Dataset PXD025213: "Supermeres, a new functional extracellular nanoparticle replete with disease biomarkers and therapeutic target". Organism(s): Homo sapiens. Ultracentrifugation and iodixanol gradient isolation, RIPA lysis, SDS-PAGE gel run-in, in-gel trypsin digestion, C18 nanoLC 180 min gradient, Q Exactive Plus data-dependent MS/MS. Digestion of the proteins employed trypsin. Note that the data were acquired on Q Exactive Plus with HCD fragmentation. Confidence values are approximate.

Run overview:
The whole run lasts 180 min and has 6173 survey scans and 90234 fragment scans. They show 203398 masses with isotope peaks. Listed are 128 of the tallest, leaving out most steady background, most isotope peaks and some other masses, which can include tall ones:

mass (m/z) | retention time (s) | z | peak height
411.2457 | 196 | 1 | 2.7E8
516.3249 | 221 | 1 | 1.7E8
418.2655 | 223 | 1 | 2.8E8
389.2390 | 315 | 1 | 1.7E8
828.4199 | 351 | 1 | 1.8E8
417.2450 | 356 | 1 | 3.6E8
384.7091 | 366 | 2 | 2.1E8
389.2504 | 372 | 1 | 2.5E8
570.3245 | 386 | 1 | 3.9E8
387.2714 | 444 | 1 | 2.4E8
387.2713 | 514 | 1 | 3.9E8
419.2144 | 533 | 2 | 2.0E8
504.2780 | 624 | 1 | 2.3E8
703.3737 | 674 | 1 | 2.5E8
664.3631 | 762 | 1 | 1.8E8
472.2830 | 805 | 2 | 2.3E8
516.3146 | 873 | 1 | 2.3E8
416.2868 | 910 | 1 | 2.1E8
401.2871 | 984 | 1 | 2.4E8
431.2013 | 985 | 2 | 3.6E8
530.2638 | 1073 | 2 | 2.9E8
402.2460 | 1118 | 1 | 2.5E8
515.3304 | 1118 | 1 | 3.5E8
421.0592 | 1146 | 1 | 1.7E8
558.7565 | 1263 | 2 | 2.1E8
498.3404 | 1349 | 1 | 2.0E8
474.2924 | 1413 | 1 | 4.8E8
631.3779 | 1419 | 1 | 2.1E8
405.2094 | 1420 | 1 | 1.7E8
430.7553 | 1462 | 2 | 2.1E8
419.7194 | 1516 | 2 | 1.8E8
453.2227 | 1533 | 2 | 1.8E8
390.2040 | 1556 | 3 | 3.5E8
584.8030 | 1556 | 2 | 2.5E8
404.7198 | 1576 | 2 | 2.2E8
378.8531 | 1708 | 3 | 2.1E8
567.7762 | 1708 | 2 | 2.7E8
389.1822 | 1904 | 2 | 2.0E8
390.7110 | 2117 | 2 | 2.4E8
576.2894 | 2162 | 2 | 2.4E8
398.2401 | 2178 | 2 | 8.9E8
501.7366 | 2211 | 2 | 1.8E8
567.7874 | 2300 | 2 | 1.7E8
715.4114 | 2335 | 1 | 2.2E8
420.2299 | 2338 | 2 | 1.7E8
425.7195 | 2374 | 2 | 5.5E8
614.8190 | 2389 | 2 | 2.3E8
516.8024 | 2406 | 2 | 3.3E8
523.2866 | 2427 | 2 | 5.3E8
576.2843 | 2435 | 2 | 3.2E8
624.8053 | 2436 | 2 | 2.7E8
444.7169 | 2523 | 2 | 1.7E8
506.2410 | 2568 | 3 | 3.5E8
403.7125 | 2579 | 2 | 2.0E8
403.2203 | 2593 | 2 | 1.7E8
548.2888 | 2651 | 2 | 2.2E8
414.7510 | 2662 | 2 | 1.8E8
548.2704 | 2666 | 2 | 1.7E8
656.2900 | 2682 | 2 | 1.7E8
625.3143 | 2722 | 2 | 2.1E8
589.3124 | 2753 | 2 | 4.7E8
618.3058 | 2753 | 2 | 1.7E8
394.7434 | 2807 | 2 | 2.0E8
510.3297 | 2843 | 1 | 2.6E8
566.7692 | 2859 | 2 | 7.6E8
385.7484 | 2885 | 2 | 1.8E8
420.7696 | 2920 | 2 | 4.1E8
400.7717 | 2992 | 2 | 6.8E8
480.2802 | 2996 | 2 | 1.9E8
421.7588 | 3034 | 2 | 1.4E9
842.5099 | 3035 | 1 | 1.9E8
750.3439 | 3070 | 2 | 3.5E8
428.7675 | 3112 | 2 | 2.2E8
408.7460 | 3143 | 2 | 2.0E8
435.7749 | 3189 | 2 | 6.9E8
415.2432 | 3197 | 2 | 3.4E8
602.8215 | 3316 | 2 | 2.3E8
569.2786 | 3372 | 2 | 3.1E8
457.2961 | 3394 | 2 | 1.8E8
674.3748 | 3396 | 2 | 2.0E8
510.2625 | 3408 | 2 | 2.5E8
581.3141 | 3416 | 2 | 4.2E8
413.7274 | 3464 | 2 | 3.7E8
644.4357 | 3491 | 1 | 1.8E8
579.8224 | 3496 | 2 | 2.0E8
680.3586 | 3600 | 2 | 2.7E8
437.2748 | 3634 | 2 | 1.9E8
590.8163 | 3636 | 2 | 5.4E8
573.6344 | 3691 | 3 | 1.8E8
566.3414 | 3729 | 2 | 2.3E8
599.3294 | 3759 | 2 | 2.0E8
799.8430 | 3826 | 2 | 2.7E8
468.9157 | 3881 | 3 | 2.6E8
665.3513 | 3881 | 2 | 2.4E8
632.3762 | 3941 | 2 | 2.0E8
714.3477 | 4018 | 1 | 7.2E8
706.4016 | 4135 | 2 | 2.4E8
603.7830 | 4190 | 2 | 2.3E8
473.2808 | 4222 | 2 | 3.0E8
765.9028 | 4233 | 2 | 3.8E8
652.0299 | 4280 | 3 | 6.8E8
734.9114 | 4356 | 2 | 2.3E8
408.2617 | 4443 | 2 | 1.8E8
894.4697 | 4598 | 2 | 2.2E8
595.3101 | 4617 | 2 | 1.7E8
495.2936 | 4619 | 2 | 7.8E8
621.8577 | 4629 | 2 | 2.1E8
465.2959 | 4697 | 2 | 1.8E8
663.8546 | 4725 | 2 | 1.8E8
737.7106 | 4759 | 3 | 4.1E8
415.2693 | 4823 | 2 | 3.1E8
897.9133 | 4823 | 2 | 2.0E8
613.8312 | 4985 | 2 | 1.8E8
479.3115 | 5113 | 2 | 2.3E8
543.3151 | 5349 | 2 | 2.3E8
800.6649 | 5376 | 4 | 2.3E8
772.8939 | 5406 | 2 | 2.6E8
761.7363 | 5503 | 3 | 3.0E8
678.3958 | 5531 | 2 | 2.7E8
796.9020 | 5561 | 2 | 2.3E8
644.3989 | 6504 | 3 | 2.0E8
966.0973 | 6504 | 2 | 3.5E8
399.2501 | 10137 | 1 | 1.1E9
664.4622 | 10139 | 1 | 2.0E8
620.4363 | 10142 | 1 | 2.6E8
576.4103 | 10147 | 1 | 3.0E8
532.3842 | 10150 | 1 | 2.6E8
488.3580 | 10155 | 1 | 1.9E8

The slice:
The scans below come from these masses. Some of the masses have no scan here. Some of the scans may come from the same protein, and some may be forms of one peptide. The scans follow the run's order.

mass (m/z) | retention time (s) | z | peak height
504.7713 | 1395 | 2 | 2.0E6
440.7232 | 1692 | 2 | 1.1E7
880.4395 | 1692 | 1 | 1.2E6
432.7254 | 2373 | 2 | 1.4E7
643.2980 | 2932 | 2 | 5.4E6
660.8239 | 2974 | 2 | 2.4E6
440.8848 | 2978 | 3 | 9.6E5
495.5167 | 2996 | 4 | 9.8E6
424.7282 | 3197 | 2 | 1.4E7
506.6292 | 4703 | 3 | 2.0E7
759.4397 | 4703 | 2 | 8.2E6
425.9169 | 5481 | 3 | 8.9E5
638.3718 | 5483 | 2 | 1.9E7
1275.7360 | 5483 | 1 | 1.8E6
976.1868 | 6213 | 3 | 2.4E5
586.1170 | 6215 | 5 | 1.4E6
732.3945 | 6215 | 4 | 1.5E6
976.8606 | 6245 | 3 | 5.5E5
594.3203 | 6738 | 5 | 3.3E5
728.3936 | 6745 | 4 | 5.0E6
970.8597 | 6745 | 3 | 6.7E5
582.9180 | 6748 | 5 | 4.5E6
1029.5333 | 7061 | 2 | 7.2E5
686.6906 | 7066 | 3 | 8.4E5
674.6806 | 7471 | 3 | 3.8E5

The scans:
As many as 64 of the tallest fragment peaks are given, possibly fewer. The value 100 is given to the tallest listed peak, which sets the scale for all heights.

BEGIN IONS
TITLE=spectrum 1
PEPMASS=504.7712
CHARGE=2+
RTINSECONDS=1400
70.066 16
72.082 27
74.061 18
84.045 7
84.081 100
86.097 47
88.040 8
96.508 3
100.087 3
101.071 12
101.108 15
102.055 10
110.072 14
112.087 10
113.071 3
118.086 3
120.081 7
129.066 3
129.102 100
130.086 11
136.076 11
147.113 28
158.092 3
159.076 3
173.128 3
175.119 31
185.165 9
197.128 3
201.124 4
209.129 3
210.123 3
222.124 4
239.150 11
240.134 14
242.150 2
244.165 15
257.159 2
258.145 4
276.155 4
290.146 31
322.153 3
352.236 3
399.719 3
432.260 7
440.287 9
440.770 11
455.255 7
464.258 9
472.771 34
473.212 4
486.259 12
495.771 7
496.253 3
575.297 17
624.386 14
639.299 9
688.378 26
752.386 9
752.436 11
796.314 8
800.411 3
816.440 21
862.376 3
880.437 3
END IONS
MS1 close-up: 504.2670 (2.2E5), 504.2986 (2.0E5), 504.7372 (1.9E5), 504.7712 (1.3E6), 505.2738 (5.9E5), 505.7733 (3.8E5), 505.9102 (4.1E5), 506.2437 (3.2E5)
Assignment: KQLAM[+15.9949]VM[+15.9949]R (99%)
Fragment annotation:
| m/z | ion |
|---|---|
| 72.08 | imm. V |
| 84.05 | imm. Q-NH3 |
| 84.08 | imm. K-NH3 |
| 86.10 | imm. L/I |
| 101.07 | imm. Q |
| 101.11 | a1 |
| 112.09 | imm. R-NH3 |
| 158.09 | y1-NH3 |
| 175.12 | y1 |
| 239.15 | b2-H2O |
| 240.13 | b2-NH3 |
| 257.16 | b2 |
| 322.15 | y2 |
| 352.24 | b3-H2O |
| 472.77 | prec-CH4SO++ |
| 495.77 | prec-H2O++ |
| 496.25 | prec-NH3++ |
| 575.30 | y5-CH4SO |
| 639.30 | y5 |
| 688.38 | y6-CH4SO |
| 752.39 | y6 |
| 816.44 | y7-CH4SO |
| 880.44 | y7 |

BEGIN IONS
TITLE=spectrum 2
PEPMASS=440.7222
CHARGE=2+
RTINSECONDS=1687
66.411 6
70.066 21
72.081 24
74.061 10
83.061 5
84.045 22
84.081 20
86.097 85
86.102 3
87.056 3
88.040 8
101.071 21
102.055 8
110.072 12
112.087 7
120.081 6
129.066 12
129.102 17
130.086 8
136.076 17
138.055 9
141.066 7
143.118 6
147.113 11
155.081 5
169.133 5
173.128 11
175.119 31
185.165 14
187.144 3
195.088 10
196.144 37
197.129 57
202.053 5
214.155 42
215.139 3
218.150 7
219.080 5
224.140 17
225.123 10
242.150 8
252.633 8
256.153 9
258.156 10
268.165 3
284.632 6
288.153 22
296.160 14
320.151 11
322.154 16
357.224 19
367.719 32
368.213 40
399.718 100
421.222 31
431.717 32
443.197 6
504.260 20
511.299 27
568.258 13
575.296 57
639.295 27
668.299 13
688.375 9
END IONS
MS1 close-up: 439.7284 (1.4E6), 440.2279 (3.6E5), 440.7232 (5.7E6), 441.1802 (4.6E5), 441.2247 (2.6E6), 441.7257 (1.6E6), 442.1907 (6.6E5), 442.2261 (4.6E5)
Relative to scan 1, this peptide measures about 128.10 Da lighter. The peaks in common include that scan's y1, y2 and y5.
Assignment: QLAM[+15.9949]VM[+15.9949]R (99%)
Fragment annotation:
| m/z | ion |
|---|---|
| 72.08 | imm. V |
| 84.05 | imm. Q-NH3 |
| 86.10 | imm. L/I |
| 101.07 | a1 |
| 112.09 | imm. R-NH3 |
| 175.12 | y1 |
| 214.16 | a2 |
| 224.14 | b2-H2O |
| 225.12 | b2-NH3 |
| 242.15 | b2 |
| 252.63 | y4-CH4SO++ |
| 258.16 | y2-CH4SO |
| 284.63 | y4++ |
| 288.15 | y5-CH4SO++ |
| 296.16 | b3-NH3 |
| 320.15 | y5++ |
| 322.15 | y2 |
| 357.22 | y3-CH4SO |
| 421.22 | y3 |
| 431.72 | prec-H2O++ |
| 443.20 | b4-NH3 |
| 504.26 | y4-CH4SO |
| 568.26 | y4 |
| 575.30 | y5-CH4SO |
| 639.30 | y5 |

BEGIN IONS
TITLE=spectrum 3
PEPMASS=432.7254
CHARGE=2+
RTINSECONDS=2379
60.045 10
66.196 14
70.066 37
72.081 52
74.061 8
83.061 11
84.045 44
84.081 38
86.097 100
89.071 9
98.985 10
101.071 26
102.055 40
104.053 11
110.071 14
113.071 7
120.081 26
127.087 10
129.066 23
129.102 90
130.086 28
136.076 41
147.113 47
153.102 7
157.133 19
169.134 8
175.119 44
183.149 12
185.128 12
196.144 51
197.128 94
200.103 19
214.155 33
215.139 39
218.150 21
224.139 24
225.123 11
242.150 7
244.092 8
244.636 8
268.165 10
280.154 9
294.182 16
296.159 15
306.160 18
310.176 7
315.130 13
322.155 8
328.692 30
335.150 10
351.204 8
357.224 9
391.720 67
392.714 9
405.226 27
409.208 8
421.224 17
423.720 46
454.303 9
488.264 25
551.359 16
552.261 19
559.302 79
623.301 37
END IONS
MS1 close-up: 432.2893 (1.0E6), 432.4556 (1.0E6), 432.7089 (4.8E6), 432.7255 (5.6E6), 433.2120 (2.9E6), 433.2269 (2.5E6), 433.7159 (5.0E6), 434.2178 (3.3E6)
Relative to scan 2, this peptide measures about 15.99 Da lighter. Shared peaks include scan 2's b2 and y1. Moved by the same mass: scan 2's y2 to 306.16, y3 to 405.23, y4 to 552.26, y5 to 623.30.
Assignment: QLAM[+15.9949]VMR (75%); alternatively QLAMVM[+15.9949]R (25%)
Fragment annotation for the first candidate:
| m/z | ion |
|---|---|
| 72.08 | imm. V |
| 84.05 | imm. Q-NH3 |
| 86.10 | imm. L/I |
| 101.07 | a1 |
| 104.05 | imm. M |
| 175.12 | y1 |
| 214.16 | a2 |
| 224.14 | b2-H2O |
| 225.12 | b2-NH3 |
| 242.15 | b2 |
| 296.16 | b3-NH3 |
| 306.16 | y2 |
| 405.23 | y3 |
| 423.72 | prec-H2O++ |
| 488.26 | y4-CH4SO |
| 552.26 | y4 |
| 559.30 | y5-CH4SO |
| 623.30 | y5 |

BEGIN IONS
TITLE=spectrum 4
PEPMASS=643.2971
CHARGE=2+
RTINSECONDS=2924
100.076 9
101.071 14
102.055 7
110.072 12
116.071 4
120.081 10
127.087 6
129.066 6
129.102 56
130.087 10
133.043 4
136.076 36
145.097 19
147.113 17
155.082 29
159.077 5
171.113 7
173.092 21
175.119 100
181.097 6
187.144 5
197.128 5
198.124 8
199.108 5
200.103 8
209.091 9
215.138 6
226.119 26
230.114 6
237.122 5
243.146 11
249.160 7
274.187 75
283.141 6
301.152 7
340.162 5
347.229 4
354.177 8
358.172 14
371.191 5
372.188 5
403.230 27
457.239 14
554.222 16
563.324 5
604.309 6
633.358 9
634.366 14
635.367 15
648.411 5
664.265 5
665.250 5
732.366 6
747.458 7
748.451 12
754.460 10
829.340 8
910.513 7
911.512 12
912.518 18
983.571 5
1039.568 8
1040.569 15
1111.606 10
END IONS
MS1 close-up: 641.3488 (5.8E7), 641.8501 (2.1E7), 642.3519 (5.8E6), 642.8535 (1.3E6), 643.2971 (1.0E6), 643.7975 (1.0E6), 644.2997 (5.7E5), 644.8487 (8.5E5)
Assignment: NKDVFQC[+47.9847]EVR (90%)
Fragment annotation:
| m/z | ion |
|---|---|
| 101.07 | imm. Q |
| 102.06 | imm. E |
| 120.08 | imm. F |
| 175.12 | y1 |
| 226.12 | b2-NH3 |
| 243.15 | b2 |
| 274.19 | y2 |
| 340.16 | b3-H2O |
| 358.17 | b3 |
| 403.23 | y3 |
| 457.24 | b4 |
| 554.22 | y4 |
| 604.31 | b5 |
| 665.25 | y5-NH3 |
| 732.37 | b6 |

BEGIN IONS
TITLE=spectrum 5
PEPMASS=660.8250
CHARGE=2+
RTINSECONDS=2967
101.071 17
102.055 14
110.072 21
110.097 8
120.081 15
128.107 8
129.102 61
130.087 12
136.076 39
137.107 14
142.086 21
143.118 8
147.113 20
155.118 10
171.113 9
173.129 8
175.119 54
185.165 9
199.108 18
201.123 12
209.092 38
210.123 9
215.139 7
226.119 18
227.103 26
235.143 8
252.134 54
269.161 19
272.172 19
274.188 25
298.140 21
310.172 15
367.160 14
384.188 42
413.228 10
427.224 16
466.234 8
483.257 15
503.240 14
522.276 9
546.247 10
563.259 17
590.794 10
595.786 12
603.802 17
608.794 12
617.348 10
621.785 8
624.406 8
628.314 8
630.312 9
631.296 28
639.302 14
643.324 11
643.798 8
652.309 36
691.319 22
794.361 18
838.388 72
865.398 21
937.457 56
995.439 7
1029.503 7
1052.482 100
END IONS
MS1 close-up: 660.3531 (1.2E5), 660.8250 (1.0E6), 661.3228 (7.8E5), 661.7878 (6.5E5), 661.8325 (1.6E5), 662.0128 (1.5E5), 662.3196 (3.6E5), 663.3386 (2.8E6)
Assignment: [+26.0157]-NKDVFQC[+57.0215]EVR (85%)
Fragment annotation:
| m/z | ion |
|---|---|
| 101.07 | imm. Q |
| 102.06 | imm. E |
| 120.08 | imm. F |
| 175.12 | y1 |
| 252.13 | b2-NH3 |
| 269.16 | b2 |
| 274.19 | y2 |
| 367.16 | b3-NH3 |
| 384.19 | b3 |
| 466.23 | b4-NH3 |
| 483.26 | b4 |
| 563.26 | y4 |
| 590.79 | y9++ |
| 652.31 | prec-NH3++ |
| 691.32 | y5 |
| 838.39 | y6 |
| 937.46 | y7 |
| 1052.48 | y8 |

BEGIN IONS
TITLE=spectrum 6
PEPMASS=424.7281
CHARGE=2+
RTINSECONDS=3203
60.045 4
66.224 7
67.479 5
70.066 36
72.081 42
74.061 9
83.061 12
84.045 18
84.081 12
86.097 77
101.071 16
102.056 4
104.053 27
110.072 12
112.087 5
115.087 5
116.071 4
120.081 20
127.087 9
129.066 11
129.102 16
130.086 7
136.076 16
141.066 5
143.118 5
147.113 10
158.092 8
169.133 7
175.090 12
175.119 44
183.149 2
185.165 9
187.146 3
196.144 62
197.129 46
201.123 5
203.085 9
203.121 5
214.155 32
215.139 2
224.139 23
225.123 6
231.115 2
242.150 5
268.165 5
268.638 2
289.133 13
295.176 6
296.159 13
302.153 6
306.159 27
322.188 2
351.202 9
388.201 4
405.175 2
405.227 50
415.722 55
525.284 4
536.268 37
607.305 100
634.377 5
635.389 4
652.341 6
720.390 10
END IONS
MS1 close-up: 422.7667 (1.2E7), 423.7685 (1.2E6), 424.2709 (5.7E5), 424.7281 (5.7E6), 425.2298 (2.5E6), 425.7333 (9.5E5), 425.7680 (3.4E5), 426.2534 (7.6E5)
Against scan 2, the neutral mass is about 31.99 Da lighter. Recurring here: scan 2's b2 and y1. Shifted by that mass, divided by the ion's charge: that scan's y4 to 536.27, y4++ to 268.64, y5 to 607.31.
Assignment: QLAMVMR (99%)
Fragment annotation:
| m/z | ion |
|---|---|
| 72.08 | imm. V |
| 84.05 | imm. Q-NH3 |
| 86.10 | imm. L/I |
| 101.07 | a1 |
| 104.05 | imm. M |
| 112.09 | imm. R-NH3 |
| 158.09 | y1-NH3 |
| 175.09 | internal-AM-CO |
| 175.12 | y1 |
| 203.09 | internal-AM |
| 203.12 | internal-MV-CO |
| 214.16 | a2 |
| 224.14 | b2-H2O |
| 225.12 | b2-NH3 |
| 231.12 | internal-MV |
| 242.15 | b2 |
| 268.64 | y4++ |
| 289.13 | y2-NH3 |
| 295.18 | b3-H2O |
| 296.16 | b3-NH3 |
| 302.15 | internal-AMV |
| 306.16 | y2 |
| 388.20 | y3-NH3 |
| 405.23 | y3 |
| 415.72 | prec-H2O++ |
| 525.28 | b5-H2O |
| 536.27 | y4 |
| 607.31 | y5 |
| 720.39 | y6 |

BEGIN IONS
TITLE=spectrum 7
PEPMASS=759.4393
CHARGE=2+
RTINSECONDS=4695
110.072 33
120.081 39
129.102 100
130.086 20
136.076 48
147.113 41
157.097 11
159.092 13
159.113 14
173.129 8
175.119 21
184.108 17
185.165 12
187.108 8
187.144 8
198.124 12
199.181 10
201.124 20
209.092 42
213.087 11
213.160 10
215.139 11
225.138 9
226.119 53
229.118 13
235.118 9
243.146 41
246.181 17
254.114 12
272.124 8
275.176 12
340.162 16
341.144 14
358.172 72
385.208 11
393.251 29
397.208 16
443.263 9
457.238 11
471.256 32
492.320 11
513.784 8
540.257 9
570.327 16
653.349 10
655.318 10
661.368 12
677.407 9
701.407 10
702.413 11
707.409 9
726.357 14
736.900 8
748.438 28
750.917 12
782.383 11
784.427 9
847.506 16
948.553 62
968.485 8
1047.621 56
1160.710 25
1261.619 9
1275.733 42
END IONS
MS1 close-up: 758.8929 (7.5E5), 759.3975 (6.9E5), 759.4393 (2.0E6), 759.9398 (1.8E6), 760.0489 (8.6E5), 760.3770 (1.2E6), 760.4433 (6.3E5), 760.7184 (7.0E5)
Assignment: NKDIVTVANAVFVK (99%)
Fragment annotation:
| m/z | ion |
|---|---|
| 120.08 | imm. F |
| 129.10 | y1-H2O |
| 130.09 | y1-NH3 |
| 147.11 | y1 |
| 173.13 | internal-VT-CO |
| 185.17 | internal-IV-CO |
| 201.12 | internal-VT |
| 213.16 | internal-IV |
| 225.14 | b2-H2O |
| 226.12 | b2-NH3 |
| 229.12 | internal-DI |
| 243.15 | b2 |
| 246.18 | y2 |
| 340.16 | b3-H2O |
| 341.14 | b3-NH3 |
| 358.17 | b3 |
| 393.25 | y3 |
| 443.26 | a4 |
| 471.26 | b4 |
| 492.32 | y4 |
| 513.78 | b10++ |
| 570.33 | b5 |
| 677.41 | y6 |
| 702.41 | y13++ |
| 748.44 | y7 |
| 847.51 | y8 |
| 948.55 | y9 |
| 1047.62 | y10 |
| 1160.71 | y11 |
| 1275.73 | y12 |

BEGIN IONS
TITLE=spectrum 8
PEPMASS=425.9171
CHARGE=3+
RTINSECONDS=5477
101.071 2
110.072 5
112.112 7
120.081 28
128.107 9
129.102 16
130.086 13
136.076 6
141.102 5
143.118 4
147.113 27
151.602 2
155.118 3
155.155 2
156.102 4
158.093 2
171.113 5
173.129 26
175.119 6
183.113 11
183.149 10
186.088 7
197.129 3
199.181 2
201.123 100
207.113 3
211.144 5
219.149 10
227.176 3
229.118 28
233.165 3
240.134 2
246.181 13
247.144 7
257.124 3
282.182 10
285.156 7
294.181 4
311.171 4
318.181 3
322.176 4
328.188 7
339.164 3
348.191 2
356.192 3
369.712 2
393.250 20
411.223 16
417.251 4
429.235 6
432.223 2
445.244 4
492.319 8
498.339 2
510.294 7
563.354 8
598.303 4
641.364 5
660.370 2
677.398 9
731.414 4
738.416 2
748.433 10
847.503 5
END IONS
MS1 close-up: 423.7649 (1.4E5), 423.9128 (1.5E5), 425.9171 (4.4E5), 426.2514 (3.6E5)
Against scan 7, this peptide measures about 242.13 Da lighter. The peaks in common include scan 7's y1, y2, y3, y4, y6, y7 and y8. Moved by the same mass: scan 7's b4 to 229.12 (b2 here), b5 to 328.19 (b3 here).
Assignment: DIVTVANAVFVK (99%)
Fragment annotation:
| m/z | ion |
|---|---|
| 120.08 | imm. F |
| 129.10 | y1-H2O |
| 130.09 | y1-NH3 |
| 143.12 | internal-VA-CO |
| 147.11 | y1 |
| 158.09 | internal-AN-CO |
| 171.11 | internal-VA |
| 186.09 | internal-AN |
| 197.13 | y3++ |
| 201.12 | a2 |
| 219.15 | internal-VF-CO |
| 229.12 | b2 |
| 246.18 | y2 |
| 247.14 | internal-VF |
| 257.12 | internal-ANA |
| 282.18 | y5++ |
| 285.16 | internal-VAN |
| 318.18 | internal-AVF |
| 328.19 | b3 |
| 356.19 | internal-VANA |
| 393.25 | y3 |
| 411.22 | b4-H2O |
| 417.25 | internal-AVFV |
| 429.24 | b4 |
| 432.22 | internal-NAVF |
| 492.32 | y4 |
| 510.29 | b5-H2O |
| 563.35 | y5 |
| 660.37 | y6-NH3 |
| 677.40 | y6 |
| 731.41 | y7-NH3 |
| 748.43 | y7 |
| 847.50 | y8 |

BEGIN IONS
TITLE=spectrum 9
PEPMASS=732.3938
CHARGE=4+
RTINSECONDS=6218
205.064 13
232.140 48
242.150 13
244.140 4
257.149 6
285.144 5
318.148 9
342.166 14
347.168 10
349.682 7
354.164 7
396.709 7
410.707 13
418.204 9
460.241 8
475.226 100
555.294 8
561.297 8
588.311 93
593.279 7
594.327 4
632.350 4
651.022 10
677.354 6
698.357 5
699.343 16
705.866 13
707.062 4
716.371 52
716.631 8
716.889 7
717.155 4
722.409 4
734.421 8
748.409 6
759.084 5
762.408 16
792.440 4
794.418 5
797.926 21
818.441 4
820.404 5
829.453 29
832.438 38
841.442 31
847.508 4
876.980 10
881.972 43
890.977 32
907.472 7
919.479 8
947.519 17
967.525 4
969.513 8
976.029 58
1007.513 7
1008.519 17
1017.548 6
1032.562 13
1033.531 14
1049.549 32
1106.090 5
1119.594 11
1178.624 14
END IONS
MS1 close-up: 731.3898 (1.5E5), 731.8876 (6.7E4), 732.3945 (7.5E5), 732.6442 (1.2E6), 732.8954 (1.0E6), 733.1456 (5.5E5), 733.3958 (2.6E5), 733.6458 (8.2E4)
Assignment: SRPHDNIVISPHGIASVLGM[+15.9949]LQLGADGR (99%)
Fragment annotation:
| m/z | ion |
|---|---|
| 205.06 | internal-GM[+15.9949] |
| 232.14 | y2 |
| 242.15 | internal-LQ |
| 244.14 | b2 |
| 318.15 | internal-LGM[+15.9949] |
| 347.17 | y3 |
| 349.68 | y7-H2O++ |
| 354.16 | b6++ |
| 410.71 | b7++ |
| 418.20 | y4 |
| 460.24 | b8++ |
| 475.23 | y5 |
| 561.30 | b16+++ |
| 588.31 | y6 |
| 593.28 | b5 |
| 651.02 | b19+++ |
| 677.35 | b12++ |
| 698.36 | y7-H2O |
| 699.34 | y7-NH3 |
| 705.87 | b13++ |
| 716.37 | y7 |
| 762.41 | b14++ |
| 797.93 | b15++ |
| 820.40 | b7 |
| 829.45 | y8 |
| 832.44 | b16-H2O++ |
| 841.44 | b16++ |
| 881.97 | b17-H2O++ |
| 890.98 | b17++ |
| 919.48 | b8 |
| 947.52 | b18++ |
| 967.53 | b19-NH3++ |
| 969.51 | y10-CH4SO |
| 976.03 | b19++ |
| 1032.56 | b9 |
| 1049.55 | b20++ |
| 1106.09 | b21++ |
| 1119.59 | b10 |

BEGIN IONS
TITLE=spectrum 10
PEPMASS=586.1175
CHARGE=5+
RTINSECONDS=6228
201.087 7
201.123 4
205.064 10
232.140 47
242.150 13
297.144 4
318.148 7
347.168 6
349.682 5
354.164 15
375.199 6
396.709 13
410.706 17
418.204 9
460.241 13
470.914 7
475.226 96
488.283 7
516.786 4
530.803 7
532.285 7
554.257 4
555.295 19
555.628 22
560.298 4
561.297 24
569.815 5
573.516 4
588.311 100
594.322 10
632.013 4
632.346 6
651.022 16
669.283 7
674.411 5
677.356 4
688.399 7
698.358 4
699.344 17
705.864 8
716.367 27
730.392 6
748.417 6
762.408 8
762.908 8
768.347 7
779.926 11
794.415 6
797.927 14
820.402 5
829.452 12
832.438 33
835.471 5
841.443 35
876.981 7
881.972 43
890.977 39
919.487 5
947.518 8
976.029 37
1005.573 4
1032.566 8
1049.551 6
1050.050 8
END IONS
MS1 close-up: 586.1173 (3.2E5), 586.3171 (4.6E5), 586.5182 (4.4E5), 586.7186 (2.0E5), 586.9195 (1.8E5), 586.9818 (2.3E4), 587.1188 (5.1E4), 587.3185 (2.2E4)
Same neutral mass as scan 9, in a different charge state and at about the same time. Recurring here: scan 9's b20++, y2, y3, y4, y5, y6, y7 and y8.
Assignment: SRPHDNIVISPHGIASVLGM[+15.9949]LQLGADGR (99%)
Fragment annotation:
| m/z | ion |
|---|---|
| 201.12 | internal-IS |
| 205.06 | internal-GM[+15.9949] |
| 232.14 | y2 |
| 242.15 | internal-LQ |
| 297.14 | b5++ |
| 318.15 | internal-LGM[+15.9949] |
| 347.17 | y3 |
| 349.68 | y7-H2O++ |
| 354.16 | b6++ |
| 410.71 | b7++ |
| 418.20 | y4 |
| 460.24 | b8++ |
| 470.91 | b13+++ |
| 475.23 | y5 |
| 516.79 | b9++ |
| 532.29 | b15+++ |
| 560.30 | b10++ |
| 561.30 | b16+++ |
| 588.31 | y6 |
| 594.32 | b17+++ |
| 632.01 | b18+++ |
| 632.35 | b18+++ iso1 |
| 651.02 | b19+++ |
| 677.36 | b12++ |
| 698.36 | y7-H2O |
| 699.34 | y7-NH3 |
| 705.86 | b13++ |
| 716.37 | y7 |
| 762.41 | b14++ |
| 762.91 | b14++ iso1 |
| 797.93 | b15++ |
| 820.40 | b7 |
| 829.45 | y8 |
| 832.44 | b16-H2O++ |
| 841.44 | b16++ |
| 881.97 | b17-H2O++ |
| 890.98 | b17++ |
| 947.52 | b18++ |
| 976.03 | b19++ |
| 1032.57 | b9 |
| 1049.55 | b20++ |
| 1050.05 | b20++ iso1 |

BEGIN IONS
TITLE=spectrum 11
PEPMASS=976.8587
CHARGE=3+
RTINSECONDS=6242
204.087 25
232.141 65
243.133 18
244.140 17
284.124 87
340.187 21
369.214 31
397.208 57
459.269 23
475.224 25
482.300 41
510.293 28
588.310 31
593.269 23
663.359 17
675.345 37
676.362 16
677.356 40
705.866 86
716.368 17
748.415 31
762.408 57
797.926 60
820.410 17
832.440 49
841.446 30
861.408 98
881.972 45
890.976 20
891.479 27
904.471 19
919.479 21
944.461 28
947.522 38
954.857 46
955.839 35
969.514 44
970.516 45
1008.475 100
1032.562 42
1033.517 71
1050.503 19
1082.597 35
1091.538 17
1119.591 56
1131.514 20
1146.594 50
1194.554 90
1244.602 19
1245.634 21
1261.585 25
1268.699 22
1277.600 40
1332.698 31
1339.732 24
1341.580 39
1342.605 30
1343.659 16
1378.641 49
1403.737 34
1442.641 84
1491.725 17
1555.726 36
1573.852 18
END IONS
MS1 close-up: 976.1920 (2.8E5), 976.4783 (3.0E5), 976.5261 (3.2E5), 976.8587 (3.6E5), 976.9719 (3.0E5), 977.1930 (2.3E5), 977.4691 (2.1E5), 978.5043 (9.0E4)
Assignment: SRPHDNIVISPHGIASVLGM[+15.9949]LQLGADGR isolated at M+2 (99%)
Fragment annotation:
| m/z | ion |
|---|---|
| 232.14 | y2 |
| 244.14 | b2 |
| 475.22 | y5 |
| 588.31 | y6 |
| 593.27 | b5 |
| 677.36 | b12++ |
| 705.87 | b13++ |
| 716.37 | y7 |
| 762.41 | b14++ |
| 797.93 | b15++ |
| 820.41 | b7 |
| 832.44 | b16-H2O++ |
| 841.45 | b16++ |
| 881.97 | b17-H2O++ |
| 890.98 | b17++ |
| 891.48 | a8 |
| 904.47 | y18++ |
| 919.48 | b8 |
| 947.52 | b18++ |
| 969.51 | y10-CH4SO |
| 970.52 | prec-NH3+++ |
| 1032.56 | b9 |
| 1033.52 | y10 |
| 1082.60 | y11-CH4SO |
| 1119.59 | b10 |
| 1146.59 | y11 |
| 1268.70 | y13-CH4SO |
| 1332.70 | y13 |
| 1339.73 | y14-CH4SO |
| 1403.74 | y14 |
| 1573.85 | y16 |

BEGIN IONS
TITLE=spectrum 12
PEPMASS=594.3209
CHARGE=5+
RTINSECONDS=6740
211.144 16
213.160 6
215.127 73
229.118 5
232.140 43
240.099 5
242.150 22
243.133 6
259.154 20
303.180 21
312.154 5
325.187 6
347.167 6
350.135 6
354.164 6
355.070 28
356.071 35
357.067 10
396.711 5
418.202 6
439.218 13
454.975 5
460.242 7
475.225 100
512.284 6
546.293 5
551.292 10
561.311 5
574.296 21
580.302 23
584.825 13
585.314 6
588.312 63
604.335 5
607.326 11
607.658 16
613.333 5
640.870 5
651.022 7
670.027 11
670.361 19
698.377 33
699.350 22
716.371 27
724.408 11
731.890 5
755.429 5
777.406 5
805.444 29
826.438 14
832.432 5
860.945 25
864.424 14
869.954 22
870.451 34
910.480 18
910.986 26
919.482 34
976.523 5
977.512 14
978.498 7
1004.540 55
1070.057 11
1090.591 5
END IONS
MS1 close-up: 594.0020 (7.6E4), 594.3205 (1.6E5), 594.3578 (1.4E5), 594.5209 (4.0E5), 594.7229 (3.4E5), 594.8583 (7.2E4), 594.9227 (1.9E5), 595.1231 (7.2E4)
Compared with scan 10, the neutral mass is about 41.02 Da heavier. Recurring here: scan 10's b6++, b8++, y2, y3, y4, y5, y6 and y7. Moved by the same mass, divided by the ion's charge: scan 10's b20++ to 1070.06.
Assignment: SRPHDNIVISPH[+57.0215]GIASVLGMLQLGADGR (50%); alternatively SRPH[+57.0215]DNIVISPHGIASVLGMLQLGADGR (10%)
Fragment annotation for the first candidate:
| m/z | ion |
|---|---|
| 213.16 | internal-IV |
| 232.14 | y2 |
| 242.15 | internal-LQ |
| 347.17 | y3 |
| 354.16 | b6++ |
| 418.20 | y4 |
| 460.24 | b8++ |
| 475.23 | y5 |
| 551.29 | b15+++ |
| 580.30 | b16+++ |
| 588.31 | y6 |
| 613.33 | b17+++ |
| 651.02 | b18+++ |
| 670.03 | b19+++ |
| 670.36 | b19+++ iso1 |
| 699.35 | y7-NH3 |
| 716.37 | y7 |
| 826.44 | b15++ |
| 860.95 | b16-H2O++ |
| 869.95 | b16++ |
| 870.45 | b16++ iso1 |
| 910.48 | b17-H2O++ |
| 910.99 | b17-H2O++ iso1 |
| 919.48 | b8 |
| 1004.54 | b19++ |
| 1070.06 | b20++ |

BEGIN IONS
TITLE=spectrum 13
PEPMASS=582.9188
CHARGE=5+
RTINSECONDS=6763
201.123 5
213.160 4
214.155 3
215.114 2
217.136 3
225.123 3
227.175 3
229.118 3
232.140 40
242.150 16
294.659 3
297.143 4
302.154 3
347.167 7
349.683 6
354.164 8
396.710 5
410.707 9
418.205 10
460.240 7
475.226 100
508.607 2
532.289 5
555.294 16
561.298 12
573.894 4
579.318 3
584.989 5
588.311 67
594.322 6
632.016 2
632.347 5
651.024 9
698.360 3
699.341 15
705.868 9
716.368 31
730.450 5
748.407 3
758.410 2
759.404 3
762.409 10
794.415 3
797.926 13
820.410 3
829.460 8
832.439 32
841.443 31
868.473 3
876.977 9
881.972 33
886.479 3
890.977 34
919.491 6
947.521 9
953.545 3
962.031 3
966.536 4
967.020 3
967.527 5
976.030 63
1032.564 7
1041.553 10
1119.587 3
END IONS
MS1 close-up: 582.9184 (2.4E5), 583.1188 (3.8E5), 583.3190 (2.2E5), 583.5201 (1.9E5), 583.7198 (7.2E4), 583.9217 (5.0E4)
Compared with scan 9, the neutral mass is about 15.99 Da lighter. The peaks in common include that scan's b19+++, y2, y3, y4, y5, y6, y7 and y8. Moved by the same mass, divided by the ion's charge: that scan's b20++ to 1041.55.
Assignment: SRPHDNIVISPHGIASVLGMLQLGADGR (99%)
Fragment annotation:
| m/z | ion |
|---|---|
| 201.12 | internal-IS |
| 213.16 | internal-IV |
| 214.16 | internal-LQ-CO |
| 215.11 | y2-NH3 |
| 232.14 | y2 |
| 242.15 | internal-LQ |
| 294.66 | y6++ |
| 297.14 | b5++ |
| 302.15 | internal-LGM |
| 347.17 | y3 |
| 349.68 | y7-H2O++ |
| 354.16 | b6++ |
| 410.71 | b7++ |
| 418.21 | y4 |
| 460.24 | b8++ |
| 475.23 | y5 |
| 508.61 | b14+++ |
| 532.29 | b15+++ |
| 561.30 | b16+++ |
| 579.32 | prec-H2O^5 |
| 588.31 | y6 |
| 594.32 | b17+++ |
| 632.02 | b18+++ |
| 632.35 | b18+++ iso1 |
| 651.02 | b19+++ |
| 698.36 | y7-H2O |
| 699.34 | y7-NH3 |
| 705.87 | b13++ |
| 716.37 | y7 |
| 762.41 | b14++ |
| 797.93 | b15++ |
| 820.41 | b7 |
| 829.46 | y8 |
| 832.44 | b16-H2O++ |
| 841.44 | b16++ |
| 881.97 | b17-H2O++ |
| 890.98 | b17++ |
| 947.52 | b18++ |
| 967.02 | b19-H2O++ |
| 967.53 | b19-H2O++ iso1 |
| 976.03 | b19++ |
| 1032.56 | b9 |
| 1041.55 | b20++ |
| 1119.59 | b10 |

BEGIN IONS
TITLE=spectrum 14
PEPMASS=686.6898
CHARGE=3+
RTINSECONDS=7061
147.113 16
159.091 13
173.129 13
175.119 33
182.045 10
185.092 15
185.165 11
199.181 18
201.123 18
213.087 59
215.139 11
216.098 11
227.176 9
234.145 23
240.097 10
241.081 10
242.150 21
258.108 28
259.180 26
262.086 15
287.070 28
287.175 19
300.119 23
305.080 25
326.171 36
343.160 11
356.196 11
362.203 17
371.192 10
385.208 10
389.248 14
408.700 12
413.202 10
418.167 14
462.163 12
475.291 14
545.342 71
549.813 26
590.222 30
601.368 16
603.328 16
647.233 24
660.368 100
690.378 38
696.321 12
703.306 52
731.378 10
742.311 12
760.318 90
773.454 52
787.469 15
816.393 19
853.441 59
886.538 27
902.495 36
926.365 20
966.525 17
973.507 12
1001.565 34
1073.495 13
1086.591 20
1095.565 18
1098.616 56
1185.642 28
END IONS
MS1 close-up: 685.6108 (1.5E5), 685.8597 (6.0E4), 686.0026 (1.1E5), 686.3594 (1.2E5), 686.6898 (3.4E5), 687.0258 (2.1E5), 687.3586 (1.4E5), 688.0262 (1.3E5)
Assignment: [+42.0106]-DM[+15.9949]IDNLLSPDLIDGVLTR (85%)
Fragment annotation:
| m/z | ion |
|---|---|
| 173.13 | internal-LS-CO |
| 175.12 | y1 |
| 185.09 | internal-SP |
| 199.18 | internal-LL-CO |
| 201.12 | internal-LS |
| 213.09 | internal-PD |
| 215.14 | internal-LT |
| 227.18 | internal-LL |
| 241.08 | b2-CH4SO |
| 287.07 | b2-H2O |
| 300.12 | internal-SPD |
| 305.08 | b2 |
| 326.17 | internal-PDL |
| 343.16 | internal-IDN |
| 385.21 | internal-IDGV |
| 389.25 | y3 |
| 413.20 | internal-LSPD |
| 418.17 | b3 |
| 545.34 | y5 |
| 549.81 | y10++ |
| 647.23 | b5 |
| 660.37 | y6 |
| 696.32 | b6-CH4SO |
| 742.31 | b6-H2O |
| 760.32 | b6 |
| 773.45 | y7 |
| 886.54 | y8 |
| 1001.57 | y9 |
| 1098.62 | y10 |
| 1185.64 | y11 |

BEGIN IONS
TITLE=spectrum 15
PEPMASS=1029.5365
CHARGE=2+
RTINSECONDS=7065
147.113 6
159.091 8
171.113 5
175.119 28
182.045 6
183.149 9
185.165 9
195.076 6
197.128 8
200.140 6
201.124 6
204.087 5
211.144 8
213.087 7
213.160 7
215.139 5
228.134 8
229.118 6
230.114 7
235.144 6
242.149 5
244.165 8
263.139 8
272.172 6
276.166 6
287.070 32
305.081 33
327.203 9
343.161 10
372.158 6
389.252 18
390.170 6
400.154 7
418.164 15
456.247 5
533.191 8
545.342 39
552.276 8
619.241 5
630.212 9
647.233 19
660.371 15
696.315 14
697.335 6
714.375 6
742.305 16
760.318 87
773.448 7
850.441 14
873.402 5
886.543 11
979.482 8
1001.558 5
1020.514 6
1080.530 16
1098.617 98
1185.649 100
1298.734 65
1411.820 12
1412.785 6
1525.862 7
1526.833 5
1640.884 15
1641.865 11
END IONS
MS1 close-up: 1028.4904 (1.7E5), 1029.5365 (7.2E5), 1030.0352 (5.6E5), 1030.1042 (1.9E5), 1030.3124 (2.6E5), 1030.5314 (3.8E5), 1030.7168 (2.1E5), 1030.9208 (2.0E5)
The same neutral mass as scan 14, at another charge and at about the same time. The peaks in common include that scan's y3, y5, y6, y7, y8, y9, y10 and y11.
Assignment: [+42.0106]-DM[+15.9949]IDNLLSPDLIDGVLTR (75%)
Fragment annotation:
| m/z | ion |
|---|---|
| 175.12 | y1 |
| 185.17 | internal-VL-CO |
| 197.13 | internal-LT-H2O |
| 200.14 | internal-NL-CO |
| 201.12 | internal-LS |
| 213.09 | internal-PD |
| 213.16 | internal-VL |
| 215.14 | internal-LT |
| 228.13 | internal-NL |
| 229.12 | internal-ID |
| 276.17 | y2 |
| 287.07 | b2-H2O |
| 305.08 | b2 |
| 343.16 | internal-IDN |
| 389.25 | y3 |
| 390.17 | a3 |
| 400.15 | b3-H2O |
| 418.16 | b3 |
| 456.25 | internal-IDNL |
| 533.19 | b4 |
| 545.34 | y5 |
| 619.24 | a5 |
| 630.21 | b5-NH3 |
| 647.23 | b5 |
| 660.37 | y6 |
| 742.31 | b6-H2O |
| 760.32 | b6 |
| 773.45 | y7 |
| 873.40 | b7 |
| 886.54 | y8 |
| 1001.56 | y9 |
| 1020.51 | prec-H2O++ |
| 1098.62 | y10 |
| 1185.65 | y11 |
| 1298.73 | y12 |
| 1411.82 | y13 |
| 1525.86 | y14 |
| 1640.88 | y15 |

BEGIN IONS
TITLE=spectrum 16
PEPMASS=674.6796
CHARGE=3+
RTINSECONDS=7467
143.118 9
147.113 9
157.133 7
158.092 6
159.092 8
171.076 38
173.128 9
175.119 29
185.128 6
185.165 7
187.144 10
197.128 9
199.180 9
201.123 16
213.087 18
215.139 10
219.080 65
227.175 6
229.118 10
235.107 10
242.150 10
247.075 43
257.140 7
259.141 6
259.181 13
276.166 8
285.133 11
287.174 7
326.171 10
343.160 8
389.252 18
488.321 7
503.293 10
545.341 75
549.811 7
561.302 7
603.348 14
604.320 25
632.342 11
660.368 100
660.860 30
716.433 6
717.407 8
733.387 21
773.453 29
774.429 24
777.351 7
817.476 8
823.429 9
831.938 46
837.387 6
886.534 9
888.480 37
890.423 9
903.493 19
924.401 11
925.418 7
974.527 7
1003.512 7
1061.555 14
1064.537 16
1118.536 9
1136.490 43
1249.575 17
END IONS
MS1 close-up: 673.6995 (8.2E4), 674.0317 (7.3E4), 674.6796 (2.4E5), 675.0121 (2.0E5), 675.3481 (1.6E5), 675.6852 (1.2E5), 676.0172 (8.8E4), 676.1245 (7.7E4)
Assignment: unassigned

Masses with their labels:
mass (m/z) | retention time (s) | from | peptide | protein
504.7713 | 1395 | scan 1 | KQLAM[+15.9949]VM[+15.9949]R | SERPINE2
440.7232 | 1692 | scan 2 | QLAM[+15.9949]VM[+15.9949]R | SERPINE2
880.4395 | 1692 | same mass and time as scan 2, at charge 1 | QLAM[+15.9949]VM[+15.9949]R | SERPINE2
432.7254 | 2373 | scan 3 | QLAM[+15.9949]VMR (site uncertain) | SERPINE2
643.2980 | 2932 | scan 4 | NKDVFQC[+47.9847]EVR | SERPINE2
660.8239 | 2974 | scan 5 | [+26.0157]-NKDVFQC[+57.0215]EVR | SERPINE2
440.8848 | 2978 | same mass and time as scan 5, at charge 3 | [+26.0157]-NKDVFQC[+57.0215]EVR | SERPINE2
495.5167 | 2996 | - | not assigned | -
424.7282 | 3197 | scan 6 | QLAMVMR | SERPINE2
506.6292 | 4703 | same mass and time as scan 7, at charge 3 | NKDIVTVANAVFVK | SERPINE2
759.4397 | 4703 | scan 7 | NKDIVTVANAVFVK | SERPINE2
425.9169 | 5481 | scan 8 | DIVTVANAVFVK | SERPINE2
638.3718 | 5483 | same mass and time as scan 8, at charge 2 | DIVTVANAVFVK | SERPINE2
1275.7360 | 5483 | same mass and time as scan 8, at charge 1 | DIVTVANAVFVK | SERPINE2
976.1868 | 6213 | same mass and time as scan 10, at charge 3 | SRPHDNIVISPHGIASVLGM[+15.9949]LQLGADGR | SERPINE2
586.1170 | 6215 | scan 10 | SRPHDNIVISPHGIASVLGM[+15.9949]LQLGADGR | SERPINE2
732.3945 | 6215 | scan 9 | SRPHDNIVISPHGIASVLGM[+15.9949]LQLGADGR | SERPINE2
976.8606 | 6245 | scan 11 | SRPHDNIVISPHGIASVLGM[+15.9949]LQLGADGR isolated at M+2 | SERPINE2
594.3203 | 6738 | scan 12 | SRPHDNIVISPH[+57.0215]GIASVLGMLQLGADGR (uncertain) | SERPINE2, if the peptide is right
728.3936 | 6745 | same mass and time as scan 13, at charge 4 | SRPHDNIVISPHGIASVLGMLQLGADGR | SERPINE2
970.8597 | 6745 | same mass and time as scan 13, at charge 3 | SRPHDNIVISPHGIASVLGMLQLGADGR | SERPINE2
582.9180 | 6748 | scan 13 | SRPHDNIVISPHGIASVLGMLQLGADGR | SERPINE2
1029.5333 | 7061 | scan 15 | [+42.0106]-DM[+15.9949]IDNLLSPDLIDGVLTR (uncertain) | SERPINE2, if the peptide is right
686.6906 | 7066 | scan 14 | [+42.0106]-DM[+15.9949]IDNLLSPDLIDGVLTR | SERPINE2
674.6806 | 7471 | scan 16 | not assigned | -

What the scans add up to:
- Scans 1, 2, 3, 4, 5, 6, 7, 8, 9, 10, 11, 13 and 14: 7 peptides of Glia-derived nexin (SERPINE2, P07093). These scans cover residues 45-72, 75-82, 104-117, 130-139 and 163-180 of its 398 residues. Scans 12 and 15 may belong here too.